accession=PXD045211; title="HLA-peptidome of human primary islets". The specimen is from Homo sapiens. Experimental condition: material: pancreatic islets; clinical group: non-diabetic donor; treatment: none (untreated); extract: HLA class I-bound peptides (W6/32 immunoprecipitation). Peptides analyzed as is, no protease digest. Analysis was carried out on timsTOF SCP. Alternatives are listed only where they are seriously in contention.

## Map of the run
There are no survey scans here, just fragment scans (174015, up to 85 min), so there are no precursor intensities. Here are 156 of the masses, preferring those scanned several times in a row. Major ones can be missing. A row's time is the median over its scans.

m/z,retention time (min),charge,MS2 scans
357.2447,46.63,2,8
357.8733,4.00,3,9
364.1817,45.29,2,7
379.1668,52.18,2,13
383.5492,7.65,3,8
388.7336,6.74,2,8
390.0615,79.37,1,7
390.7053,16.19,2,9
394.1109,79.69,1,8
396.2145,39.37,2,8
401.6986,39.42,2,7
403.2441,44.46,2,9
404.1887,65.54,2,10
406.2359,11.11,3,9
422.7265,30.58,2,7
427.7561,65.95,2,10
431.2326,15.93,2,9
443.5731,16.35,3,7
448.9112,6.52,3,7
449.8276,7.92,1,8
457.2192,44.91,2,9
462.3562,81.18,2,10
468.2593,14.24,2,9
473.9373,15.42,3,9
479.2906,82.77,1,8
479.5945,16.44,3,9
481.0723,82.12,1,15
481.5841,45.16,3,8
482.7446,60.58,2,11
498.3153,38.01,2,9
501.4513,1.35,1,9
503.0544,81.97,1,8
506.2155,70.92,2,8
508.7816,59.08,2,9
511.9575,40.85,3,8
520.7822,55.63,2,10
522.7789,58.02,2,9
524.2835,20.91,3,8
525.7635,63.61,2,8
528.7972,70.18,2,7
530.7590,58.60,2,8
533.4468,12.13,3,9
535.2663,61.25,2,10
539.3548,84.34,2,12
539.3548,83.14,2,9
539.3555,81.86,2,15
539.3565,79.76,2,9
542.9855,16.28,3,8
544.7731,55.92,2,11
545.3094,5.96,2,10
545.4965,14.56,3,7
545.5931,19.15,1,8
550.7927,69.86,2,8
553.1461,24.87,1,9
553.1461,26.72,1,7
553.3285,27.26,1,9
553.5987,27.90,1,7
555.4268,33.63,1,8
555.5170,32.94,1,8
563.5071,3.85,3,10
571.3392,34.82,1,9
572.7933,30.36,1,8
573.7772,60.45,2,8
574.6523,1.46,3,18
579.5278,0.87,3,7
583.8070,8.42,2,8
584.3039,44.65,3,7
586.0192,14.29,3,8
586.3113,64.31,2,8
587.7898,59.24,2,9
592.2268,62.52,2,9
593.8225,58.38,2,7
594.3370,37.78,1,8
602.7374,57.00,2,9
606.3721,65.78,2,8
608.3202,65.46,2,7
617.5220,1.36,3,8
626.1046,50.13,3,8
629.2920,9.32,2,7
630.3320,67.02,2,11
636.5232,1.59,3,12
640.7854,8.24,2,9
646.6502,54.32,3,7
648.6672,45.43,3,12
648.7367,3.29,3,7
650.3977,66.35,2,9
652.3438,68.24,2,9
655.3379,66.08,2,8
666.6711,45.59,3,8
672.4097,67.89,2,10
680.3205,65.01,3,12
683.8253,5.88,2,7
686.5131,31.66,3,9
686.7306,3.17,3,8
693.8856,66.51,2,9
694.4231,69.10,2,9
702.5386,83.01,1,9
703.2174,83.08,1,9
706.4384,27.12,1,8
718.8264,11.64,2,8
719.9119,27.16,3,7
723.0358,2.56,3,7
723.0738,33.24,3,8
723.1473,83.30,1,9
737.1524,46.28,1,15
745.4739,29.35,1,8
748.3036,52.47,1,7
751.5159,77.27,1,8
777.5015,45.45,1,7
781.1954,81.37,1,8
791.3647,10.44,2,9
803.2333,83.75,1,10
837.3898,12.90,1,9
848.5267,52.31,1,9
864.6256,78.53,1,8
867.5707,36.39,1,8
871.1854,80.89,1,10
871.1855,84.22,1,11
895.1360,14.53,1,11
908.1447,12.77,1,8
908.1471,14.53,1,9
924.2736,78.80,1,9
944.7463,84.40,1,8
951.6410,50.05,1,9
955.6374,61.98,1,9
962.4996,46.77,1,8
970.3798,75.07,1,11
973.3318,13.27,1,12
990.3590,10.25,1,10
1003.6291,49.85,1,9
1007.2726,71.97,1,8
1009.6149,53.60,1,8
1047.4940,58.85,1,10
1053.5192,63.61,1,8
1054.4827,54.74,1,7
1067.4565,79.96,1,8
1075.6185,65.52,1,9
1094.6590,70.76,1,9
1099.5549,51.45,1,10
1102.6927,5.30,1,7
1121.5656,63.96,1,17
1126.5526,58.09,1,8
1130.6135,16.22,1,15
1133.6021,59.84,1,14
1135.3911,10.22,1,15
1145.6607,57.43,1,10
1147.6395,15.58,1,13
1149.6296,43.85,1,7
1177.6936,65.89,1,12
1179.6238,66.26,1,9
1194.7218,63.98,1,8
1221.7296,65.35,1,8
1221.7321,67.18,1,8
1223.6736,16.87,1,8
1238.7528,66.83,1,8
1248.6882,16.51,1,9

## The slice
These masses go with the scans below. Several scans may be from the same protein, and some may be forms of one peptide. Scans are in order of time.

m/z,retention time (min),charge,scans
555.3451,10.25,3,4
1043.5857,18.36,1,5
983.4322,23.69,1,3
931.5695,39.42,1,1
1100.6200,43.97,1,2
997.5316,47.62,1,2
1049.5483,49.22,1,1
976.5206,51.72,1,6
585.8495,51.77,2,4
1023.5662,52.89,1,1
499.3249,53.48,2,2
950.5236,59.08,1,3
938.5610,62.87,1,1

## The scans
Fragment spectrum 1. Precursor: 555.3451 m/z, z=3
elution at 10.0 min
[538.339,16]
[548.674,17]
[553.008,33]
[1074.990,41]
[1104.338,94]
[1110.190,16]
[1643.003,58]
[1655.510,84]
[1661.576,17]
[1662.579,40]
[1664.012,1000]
Labelled peaks: nothing assigned
Match: no peptide assigned

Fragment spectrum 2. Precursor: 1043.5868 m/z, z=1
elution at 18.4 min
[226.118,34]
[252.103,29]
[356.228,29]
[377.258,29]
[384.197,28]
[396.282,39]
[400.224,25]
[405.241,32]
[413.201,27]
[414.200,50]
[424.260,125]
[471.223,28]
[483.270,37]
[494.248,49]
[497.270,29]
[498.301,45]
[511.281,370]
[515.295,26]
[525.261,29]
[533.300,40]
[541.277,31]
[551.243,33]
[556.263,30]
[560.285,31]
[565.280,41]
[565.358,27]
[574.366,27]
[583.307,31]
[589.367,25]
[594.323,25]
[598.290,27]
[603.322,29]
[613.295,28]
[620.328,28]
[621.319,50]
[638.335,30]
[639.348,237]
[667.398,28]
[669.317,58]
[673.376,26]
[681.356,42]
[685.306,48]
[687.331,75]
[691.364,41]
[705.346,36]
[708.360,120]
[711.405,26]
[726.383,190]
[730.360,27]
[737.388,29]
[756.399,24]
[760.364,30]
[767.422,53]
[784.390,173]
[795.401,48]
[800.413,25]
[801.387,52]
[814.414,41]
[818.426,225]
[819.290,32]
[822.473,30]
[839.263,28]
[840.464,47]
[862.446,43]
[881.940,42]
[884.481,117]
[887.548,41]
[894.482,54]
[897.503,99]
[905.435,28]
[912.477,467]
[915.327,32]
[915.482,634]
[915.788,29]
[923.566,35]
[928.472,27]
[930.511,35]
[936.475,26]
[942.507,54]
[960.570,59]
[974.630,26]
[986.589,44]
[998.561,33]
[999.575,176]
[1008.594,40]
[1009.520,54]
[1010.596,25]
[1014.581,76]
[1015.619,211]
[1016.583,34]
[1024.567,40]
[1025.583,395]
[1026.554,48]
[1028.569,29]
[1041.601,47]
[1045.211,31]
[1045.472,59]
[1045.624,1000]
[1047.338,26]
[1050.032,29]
Labelled peaks: y4 405.241, internal PTSQ 414.200, b4 424.260, b5-NH3 494.248, b5 511.281, y5-H2O 515.295, y5 533.300, internal PPTSQS 598.290, y6 620.328, b6-H2O 621.319, b6 639.348, b7-H2O 708.360, b7 726.383, b8-H2O 795.401, y8-H2O 800.413, y8-NH3 801.387, y8 818.426, a9 884.481, b9-H2O 894.482, b9 912.477, y9 915.482, prec-H2O 1025.583, prec-NH3 1026.554
Match: KPPTSQSSVL (confident, 99%)
Source protein: Ubiquitin-associated protein 2 (UBAP2, Q5T6F2)

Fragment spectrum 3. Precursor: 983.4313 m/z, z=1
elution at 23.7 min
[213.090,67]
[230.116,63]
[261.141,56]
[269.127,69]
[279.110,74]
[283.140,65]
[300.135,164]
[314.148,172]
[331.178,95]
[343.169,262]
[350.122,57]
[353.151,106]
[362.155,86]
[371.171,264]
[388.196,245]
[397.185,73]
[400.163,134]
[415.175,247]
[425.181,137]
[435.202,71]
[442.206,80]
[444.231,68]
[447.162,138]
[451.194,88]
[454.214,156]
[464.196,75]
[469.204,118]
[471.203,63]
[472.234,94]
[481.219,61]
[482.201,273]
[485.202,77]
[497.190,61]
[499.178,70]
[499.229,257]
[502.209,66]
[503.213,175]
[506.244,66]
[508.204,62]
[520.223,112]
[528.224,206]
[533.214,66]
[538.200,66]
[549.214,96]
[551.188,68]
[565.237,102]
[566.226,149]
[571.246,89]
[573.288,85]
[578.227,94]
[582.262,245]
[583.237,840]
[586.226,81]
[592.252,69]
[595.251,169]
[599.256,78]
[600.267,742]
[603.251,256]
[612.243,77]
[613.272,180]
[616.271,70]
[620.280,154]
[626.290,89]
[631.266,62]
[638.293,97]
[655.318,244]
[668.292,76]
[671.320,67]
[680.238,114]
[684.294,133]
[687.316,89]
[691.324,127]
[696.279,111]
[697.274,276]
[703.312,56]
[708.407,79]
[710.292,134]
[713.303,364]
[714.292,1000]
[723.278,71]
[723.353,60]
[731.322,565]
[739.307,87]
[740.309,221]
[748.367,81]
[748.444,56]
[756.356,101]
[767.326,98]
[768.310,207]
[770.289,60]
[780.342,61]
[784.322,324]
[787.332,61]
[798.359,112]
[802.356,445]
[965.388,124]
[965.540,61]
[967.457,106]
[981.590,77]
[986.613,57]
Labelled peaks: internal QT 230.116, b3 300.135, internal QNA 314.148, b4-H2O 353.151, b4 371.171, internal QNAQ 442.206, b5-H2O 481.219, b5-NH3 482.201, y4 485.202, b5 499.229, b6-H2O 582.262, b6-NH3 583.237, y5-H2O 595.251, b6 600.267, y5 613.272, y6 684.294, b7-H2O 713.303, b7-NH3 714.292, b7 731.322, y7-H2O 780.342, b8-H2O 784.322, y7 798.359, b8 802.356
Match: GQNAQTMAY (confident, 99%)
Source protein: Cold shock domain-containing protein E1 (CSDE1, O75534)

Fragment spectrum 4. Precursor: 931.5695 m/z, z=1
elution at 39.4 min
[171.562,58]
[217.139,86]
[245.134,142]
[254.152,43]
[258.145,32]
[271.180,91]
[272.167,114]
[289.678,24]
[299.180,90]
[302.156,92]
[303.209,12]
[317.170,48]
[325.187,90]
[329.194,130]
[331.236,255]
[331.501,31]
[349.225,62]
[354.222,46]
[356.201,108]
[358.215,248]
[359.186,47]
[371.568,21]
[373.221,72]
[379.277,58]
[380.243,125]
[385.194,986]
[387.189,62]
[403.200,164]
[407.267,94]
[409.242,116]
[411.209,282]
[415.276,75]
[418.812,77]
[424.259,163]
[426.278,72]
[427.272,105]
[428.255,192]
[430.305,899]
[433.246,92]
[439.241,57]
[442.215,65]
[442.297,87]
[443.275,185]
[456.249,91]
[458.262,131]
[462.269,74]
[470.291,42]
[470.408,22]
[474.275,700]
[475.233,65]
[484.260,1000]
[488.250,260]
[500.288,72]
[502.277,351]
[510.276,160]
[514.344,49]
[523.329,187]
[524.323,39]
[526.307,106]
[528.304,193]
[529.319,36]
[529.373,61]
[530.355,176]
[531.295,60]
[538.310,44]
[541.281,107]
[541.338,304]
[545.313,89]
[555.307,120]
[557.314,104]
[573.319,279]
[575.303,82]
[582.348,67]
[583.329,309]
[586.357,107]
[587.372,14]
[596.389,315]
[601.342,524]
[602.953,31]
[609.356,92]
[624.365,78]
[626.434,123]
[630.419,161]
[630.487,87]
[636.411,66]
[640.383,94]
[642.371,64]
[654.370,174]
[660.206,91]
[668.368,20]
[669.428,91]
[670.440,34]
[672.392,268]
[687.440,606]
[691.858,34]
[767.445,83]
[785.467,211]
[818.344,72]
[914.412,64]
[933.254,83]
Labelled peaks: a2 217.139, b2 245.134, internal GTV 258.145, b3 302.156, b4-H2O 385.194, b4 403.200, y4 430.305, a5 474.275, b5-H2O 484.260, b5 502.277, y5 529.373, y6 630.419, b7-H2O 654.370, y7-H2O 669.428, y7-H2O 13C 670.440, b7 672.392, y7 687.440, b8-H2O 767.445, b8 785.467
Match: IMGTVLGIK (confident, 99%)
Source protein: Mitogen-activated protein kinase kinase kinase 4 (MAP3K4, Q9Y6R4)

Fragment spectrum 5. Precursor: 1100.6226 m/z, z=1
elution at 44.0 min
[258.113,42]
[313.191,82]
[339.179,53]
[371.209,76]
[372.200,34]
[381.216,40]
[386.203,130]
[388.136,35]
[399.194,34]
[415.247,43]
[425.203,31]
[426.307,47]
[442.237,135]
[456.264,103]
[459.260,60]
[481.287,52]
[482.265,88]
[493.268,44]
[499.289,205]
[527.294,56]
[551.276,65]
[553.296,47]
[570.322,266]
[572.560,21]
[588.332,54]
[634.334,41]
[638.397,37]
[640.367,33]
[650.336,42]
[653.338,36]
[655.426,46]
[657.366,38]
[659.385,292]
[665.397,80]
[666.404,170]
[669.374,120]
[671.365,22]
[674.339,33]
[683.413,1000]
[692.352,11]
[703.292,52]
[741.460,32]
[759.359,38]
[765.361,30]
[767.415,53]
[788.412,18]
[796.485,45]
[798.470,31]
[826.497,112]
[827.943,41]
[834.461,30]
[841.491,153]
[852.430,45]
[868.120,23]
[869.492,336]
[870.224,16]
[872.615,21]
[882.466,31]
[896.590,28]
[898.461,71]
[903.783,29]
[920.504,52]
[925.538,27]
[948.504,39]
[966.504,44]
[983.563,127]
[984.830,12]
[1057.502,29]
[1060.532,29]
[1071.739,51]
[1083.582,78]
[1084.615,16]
Labelled peaks: internal QE 258.113, b3 313.191, internal QEK 386.203, b4-NH3 425.203, b4 442.237, internal LQEK 499.289, b5-NH3 553.296, b5 570.322, a6 655.426, y5 659.385, b6-H2O 665.397, b6-NH3 666.404, b6 683.413, y6 788.412, a7 841.491, b7-NH3 852.430, b7 869.492, y7-H2O 898.461, b8-NH3 966.504, b8 983.563, prec-NH3 1083.582
Match: ALQEKLWNV (confident, 99%)
Source protein: Integrator complex subunit 4 (INTS4, Q96HW7)

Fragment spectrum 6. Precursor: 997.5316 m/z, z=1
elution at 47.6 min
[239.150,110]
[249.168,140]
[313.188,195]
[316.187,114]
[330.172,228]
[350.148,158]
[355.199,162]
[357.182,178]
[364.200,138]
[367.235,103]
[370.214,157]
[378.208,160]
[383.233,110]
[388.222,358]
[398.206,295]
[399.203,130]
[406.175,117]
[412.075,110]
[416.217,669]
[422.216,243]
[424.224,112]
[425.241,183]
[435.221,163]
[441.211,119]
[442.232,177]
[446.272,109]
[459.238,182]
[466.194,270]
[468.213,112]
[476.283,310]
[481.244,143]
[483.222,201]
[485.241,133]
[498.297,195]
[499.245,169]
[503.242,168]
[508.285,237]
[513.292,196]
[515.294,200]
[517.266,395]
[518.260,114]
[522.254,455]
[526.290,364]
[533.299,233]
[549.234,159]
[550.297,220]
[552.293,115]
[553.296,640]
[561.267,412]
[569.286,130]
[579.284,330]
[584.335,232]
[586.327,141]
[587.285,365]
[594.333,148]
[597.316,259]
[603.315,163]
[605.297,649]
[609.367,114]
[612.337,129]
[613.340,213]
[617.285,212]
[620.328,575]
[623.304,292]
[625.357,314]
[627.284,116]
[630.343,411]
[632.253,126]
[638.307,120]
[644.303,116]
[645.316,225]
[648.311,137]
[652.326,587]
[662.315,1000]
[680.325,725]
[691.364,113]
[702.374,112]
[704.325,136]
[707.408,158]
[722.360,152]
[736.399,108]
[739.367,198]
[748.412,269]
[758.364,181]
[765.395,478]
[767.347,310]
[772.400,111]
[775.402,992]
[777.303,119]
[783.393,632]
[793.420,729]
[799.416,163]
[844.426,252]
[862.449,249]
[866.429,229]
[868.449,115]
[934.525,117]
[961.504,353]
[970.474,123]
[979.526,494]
Labelled peaks: b3 378.208, y5 476.283, y6-H2O 515.294, b5 522.254, y6 533.299, b6-H2O 605.297, y7 620.328, b6 623.304, a7 652.326, b7-H2O 662.315, b7 680.325, y8-H2O 765.395, b8-H2O 775.402, y8 783.393, b8 793.420, b9-H2O 862.449, prec-H2O 979.526
Match: TLYSGTGLSV (confident, 99%)
Source protein: Phosphatase and actin regulator 2 (PHACTR2, O75167)

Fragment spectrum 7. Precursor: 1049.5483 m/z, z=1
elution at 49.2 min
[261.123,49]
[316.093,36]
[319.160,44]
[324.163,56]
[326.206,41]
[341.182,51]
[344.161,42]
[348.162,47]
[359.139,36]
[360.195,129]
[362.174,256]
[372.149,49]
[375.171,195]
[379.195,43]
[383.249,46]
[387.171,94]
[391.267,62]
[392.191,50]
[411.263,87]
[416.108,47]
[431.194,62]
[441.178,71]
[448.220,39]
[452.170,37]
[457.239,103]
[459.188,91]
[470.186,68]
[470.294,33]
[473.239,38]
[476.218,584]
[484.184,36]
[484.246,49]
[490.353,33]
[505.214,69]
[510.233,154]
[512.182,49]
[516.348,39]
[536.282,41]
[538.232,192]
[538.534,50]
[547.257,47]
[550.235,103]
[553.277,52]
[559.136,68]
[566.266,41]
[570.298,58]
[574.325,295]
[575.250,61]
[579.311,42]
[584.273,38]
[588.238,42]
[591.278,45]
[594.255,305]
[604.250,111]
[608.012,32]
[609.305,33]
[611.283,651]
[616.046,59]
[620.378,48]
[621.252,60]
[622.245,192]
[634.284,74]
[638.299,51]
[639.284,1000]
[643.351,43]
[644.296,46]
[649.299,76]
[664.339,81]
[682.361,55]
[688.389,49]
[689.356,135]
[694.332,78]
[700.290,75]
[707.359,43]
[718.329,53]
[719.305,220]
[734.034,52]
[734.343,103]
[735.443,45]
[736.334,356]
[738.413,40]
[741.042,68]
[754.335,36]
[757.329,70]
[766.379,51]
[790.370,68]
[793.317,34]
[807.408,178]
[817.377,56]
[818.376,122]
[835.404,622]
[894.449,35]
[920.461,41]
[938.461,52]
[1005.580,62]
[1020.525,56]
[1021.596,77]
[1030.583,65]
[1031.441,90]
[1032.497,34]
Labelled peaks: internal PY 261.123, internal YPV 360.195, b3 362.174, internal PYN 375.171, y4 411.263, internal YNY 441.178, a4 448.220, b4-NH3 459.188, b4 476.218, internal PYNY 538.232, y5 574.325, a5 611.283, b5 639.284, b6-H2O 718.329, b6-NH3 719.305, b6 736.334, a7 807.408, b7-NH3 818.376, b7 835.404
Match: TPYNYPVPV (confident, 99%)
Source protein: NADH dehydrogenase [ubiquinone] 1 alpha subcomplex subunit 3 (NDUFA3, O95167)

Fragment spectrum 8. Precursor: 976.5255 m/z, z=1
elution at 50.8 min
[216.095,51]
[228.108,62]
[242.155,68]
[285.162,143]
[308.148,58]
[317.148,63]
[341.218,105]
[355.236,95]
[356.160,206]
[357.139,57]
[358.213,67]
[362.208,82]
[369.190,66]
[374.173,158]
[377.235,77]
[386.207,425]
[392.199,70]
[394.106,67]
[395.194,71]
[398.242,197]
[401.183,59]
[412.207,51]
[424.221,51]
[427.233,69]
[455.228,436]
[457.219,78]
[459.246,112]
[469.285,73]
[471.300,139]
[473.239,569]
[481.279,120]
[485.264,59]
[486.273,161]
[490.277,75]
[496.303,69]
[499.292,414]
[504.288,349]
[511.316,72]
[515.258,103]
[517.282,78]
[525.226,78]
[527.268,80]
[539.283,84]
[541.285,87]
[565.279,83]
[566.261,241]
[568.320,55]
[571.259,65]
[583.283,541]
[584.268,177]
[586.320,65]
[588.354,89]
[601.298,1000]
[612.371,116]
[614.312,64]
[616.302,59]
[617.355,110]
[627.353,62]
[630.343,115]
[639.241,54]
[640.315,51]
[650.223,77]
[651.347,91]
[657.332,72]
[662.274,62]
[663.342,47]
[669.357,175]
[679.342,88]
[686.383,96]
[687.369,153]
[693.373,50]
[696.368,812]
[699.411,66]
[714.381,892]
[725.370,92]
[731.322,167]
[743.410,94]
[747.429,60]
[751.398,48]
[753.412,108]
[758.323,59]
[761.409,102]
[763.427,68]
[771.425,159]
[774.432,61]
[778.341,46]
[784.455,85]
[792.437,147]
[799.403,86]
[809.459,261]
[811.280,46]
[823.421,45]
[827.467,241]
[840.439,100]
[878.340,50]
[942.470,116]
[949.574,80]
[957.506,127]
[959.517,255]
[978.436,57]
Labelled peaks: internal QI 242.155, internal GVQ 285.162, b3 317.148, internal VQI 341.218, internal QIL 355.236, b4-H2O 356.160, b4-NH3 357.139, y3-H2O 358.213, b4 374.173, internal QTGV 386.207, internal GVQI 398.242, b5-H2O 455.228, b5 473.239, y4-H2O 486.273, y4 504.288, b6-H2O 583.283, b6-NH3 584.268, b6 601.298, a7 686.383, b7-H2O 696.368, b7 714.381, y7-H2O 743.410, b8-H2O 809.459, b8 827.467
Match: SQTGVQILM (confident, 99%)
Source protein: Box C/D snoRNA protein 1 (ZNHIT6, Q9NWK9)

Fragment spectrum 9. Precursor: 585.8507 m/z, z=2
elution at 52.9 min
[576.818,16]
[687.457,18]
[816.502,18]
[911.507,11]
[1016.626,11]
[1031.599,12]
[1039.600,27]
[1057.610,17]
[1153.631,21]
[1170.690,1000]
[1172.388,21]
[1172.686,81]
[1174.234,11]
Labelled peaks: y5 687.457, y6 816.502, b8 911.507, y8 1016.626, b9 1039.600, prec 1170.690
Match: GPSLEWLKKL (fairly confident, 90%)
Source protein: NADH dehydrogenase [ubiquinone] 1 alpha subcomplex subunit 3 (NDUFA3, O95167)

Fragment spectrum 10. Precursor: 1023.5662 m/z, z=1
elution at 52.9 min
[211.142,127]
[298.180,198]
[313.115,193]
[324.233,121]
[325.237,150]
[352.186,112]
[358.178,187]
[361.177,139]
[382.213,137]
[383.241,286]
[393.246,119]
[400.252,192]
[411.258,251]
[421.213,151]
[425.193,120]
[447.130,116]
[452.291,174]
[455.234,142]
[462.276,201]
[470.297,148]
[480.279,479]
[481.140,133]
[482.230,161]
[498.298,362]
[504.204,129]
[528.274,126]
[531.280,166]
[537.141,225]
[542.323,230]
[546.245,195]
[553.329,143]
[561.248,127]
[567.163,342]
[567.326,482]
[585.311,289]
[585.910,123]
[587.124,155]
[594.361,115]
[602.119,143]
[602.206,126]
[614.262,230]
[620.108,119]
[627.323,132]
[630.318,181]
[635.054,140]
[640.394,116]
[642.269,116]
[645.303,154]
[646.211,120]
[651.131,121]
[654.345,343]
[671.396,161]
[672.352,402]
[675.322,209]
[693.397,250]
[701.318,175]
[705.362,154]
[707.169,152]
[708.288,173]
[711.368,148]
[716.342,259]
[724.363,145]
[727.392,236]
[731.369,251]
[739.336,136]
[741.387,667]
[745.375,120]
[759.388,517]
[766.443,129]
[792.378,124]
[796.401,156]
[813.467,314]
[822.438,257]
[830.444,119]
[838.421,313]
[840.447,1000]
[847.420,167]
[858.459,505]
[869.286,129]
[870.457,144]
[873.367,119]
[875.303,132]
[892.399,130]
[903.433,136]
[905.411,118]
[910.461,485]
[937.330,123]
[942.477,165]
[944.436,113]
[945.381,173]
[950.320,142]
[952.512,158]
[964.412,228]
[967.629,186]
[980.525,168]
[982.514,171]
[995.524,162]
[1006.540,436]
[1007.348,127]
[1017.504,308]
Labelled peaks: b2 211.142, internal PLS 298.180, b3 324.233, y3 352.186, internal SSSV 361.177, b4 411.258, y4-H2O 421.213, a5 470.297, b5-H2O 480.279, b5 498.298, b6-H2O 567.326, b6 585.311, b7-H2O 654.345, b7 672.352, b8-H2O 741.387, b8 759.388, b9-H2O 840.447, b9 858.459, y9 910.461, prec-NH3 1006.540
Match: LPLSSSSSVF (fairly confident, 90%)
Source protein: Dual E2 ubiquitin-conjugating enzyme/E3 ubiquitin-protein ligase BIRC6 (BIRC6, Q9NR09)

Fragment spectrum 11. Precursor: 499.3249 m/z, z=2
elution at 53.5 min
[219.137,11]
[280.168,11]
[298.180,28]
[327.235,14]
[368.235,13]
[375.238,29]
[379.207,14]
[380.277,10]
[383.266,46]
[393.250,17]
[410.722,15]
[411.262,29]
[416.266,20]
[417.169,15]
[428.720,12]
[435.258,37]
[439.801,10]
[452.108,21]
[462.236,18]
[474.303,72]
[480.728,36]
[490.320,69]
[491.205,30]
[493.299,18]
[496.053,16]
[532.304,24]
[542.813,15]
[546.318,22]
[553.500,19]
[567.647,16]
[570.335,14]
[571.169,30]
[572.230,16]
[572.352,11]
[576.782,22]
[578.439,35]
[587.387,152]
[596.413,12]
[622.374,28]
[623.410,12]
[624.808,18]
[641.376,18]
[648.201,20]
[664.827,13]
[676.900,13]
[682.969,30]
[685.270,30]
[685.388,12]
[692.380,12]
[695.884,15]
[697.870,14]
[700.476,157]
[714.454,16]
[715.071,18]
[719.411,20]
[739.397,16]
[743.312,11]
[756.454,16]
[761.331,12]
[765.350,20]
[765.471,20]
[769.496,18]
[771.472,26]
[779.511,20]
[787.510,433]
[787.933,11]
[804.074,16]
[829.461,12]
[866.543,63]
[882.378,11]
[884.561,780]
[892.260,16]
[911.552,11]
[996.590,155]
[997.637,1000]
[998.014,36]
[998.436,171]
Labelled peaks: y2 219.137, b3-H2O 280.168, b3 298.180, y3 375.238, a4 383.266, b4-H2O 393.250, b4 411.262, y4 474.303, prec-H2O²⁺ 490.320, y5 587.387, b6 623.410, y6 700.476, y7-H2O 769.496, b7 779.511, y7 787.510, b8 866.543, y8 884.561, prec 997.637
Match: LPSLLVRSL (confident, 99%)
Source protein: Dual E2 ubiquitin-conjugating enzyme/E3 ubiquitin-protein ligase BIRC6 (BIRC6, Q9NR09)

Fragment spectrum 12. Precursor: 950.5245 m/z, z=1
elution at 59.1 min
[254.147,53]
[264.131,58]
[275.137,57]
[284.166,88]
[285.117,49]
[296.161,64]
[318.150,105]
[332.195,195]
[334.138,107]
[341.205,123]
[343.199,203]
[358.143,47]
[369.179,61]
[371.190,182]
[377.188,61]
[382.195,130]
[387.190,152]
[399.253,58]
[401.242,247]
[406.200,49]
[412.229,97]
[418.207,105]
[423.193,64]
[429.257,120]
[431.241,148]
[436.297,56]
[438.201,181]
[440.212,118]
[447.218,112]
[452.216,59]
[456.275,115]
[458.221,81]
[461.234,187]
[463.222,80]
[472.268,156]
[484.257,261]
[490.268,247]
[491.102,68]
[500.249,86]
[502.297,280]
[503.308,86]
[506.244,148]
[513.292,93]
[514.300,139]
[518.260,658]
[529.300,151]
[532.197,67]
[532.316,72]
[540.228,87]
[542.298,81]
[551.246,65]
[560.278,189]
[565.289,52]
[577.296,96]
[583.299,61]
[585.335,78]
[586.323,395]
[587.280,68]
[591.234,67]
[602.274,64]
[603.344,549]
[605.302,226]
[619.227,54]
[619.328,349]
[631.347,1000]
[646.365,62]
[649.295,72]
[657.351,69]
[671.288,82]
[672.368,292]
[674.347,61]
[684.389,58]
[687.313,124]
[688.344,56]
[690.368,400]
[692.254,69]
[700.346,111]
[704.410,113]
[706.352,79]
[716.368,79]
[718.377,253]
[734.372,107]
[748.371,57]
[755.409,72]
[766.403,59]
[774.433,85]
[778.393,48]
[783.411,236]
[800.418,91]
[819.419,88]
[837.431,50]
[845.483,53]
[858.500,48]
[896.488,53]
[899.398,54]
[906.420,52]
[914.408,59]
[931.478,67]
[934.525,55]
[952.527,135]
Labelled peaks: b3 332.195, internal LAEG 371.190, internal EGLS 387.190, b4 461.234, y5-H2O 472.268, a5 490.268, b5-H2O 500.249, b5 518.260, a6 603.344, y6 619.328, b6 631.347, y7-H2O 672.368, y7 690.368, b7-H2O 700.346, b7 718.377, b8 819.419
Match: FLAEGLSTL (confident, 99%)
Source protein: DENN domain-containing protein 2D (DENND2D, Q9H6A0)

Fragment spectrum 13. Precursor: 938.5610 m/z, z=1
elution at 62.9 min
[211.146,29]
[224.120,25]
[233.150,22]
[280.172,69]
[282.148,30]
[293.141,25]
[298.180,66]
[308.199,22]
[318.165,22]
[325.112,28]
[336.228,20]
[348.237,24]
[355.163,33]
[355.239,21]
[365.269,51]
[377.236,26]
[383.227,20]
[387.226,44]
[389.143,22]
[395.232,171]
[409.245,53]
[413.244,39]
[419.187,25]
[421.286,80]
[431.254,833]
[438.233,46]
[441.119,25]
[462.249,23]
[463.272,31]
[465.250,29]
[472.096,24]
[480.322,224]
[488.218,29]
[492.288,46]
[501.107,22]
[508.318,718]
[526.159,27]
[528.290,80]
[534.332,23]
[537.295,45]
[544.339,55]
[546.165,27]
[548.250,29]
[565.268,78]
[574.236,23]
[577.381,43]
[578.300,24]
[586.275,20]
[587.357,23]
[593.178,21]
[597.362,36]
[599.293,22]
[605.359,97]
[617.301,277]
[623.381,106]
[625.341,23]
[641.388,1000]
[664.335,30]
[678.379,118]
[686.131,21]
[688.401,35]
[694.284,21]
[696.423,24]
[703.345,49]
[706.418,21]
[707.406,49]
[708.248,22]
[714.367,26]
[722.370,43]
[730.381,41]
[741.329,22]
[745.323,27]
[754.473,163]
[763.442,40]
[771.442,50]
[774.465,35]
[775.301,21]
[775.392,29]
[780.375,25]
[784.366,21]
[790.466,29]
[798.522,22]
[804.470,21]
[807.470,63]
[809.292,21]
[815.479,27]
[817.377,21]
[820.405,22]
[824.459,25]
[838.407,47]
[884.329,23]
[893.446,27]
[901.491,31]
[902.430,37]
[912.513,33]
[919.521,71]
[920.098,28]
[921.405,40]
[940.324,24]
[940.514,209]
Labelled peaks: internal PL 211.146, y2 233.150, b3 298.180, internal PLP 308.199, b4 395.232, internal PLPT 409.245, y4-H2O 413.244, internal PLPL 421.286, y4 431.254, a5 480.322, b5 508.318, y5 544.339, a6 577.381, b6-H2O 587.357, b6 605.359, y6-H2O 623.381, y6 641.388, b7-H2O 688.401, b7 706.418, y7 754.473, b8 807.470
Match: SPLPLPTTL (confident, 99%)
Source protein: DmX-like protein 2 (DMXL2, Q8TDJ6)

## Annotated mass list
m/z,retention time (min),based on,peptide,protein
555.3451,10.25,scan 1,unlabelled,-
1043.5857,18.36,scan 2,KPPTSQSSVL,UBAP2
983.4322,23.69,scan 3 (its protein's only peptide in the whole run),GQNAQTMAY,CSDE1 (rests on one peptide)
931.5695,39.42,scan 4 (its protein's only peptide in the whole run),IMGTVLGIK,MAP3K4 (rests on one peptide)
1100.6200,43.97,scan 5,ALQEKLWNV,INTS4
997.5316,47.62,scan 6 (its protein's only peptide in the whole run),TLYSGTGLSV,PHACTR2 (rests on one peptide)
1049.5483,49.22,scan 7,TPYNYPVPV,NDUFA3
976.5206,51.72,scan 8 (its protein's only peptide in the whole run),SQTGVQILM,ZNHIT6 (rests on one peptide)
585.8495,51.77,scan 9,GPSLEWLKKL,NDUFA3
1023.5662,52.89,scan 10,LPLSSSSSVF,BIRC6
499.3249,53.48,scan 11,LPSLLVRSL,BIRC6
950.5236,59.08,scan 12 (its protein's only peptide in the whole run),FLAEGLSTL,DENND2D (rests on one peptide)
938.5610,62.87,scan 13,SPLPLPTTL,DMXL2

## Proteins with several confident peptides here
- Scans 7 and 9: 2 peptides of NADH dehydrogenase [ubiquinone] 1 alpha subcomplex subunit 3 (NDUFA3, O95167). These scans cover residues 49-57 and 75-84 of its 84 residues.
- Scans 10 and 11: 2 peptides of Dual E2 ubiquitin-conjugating enzyme/E3 ubiquitin-protein ligase BIRC6 (BIRC6, Q9NR09). These scans cover residues 3631-3639 and 4589-4598 of its 4857 residues.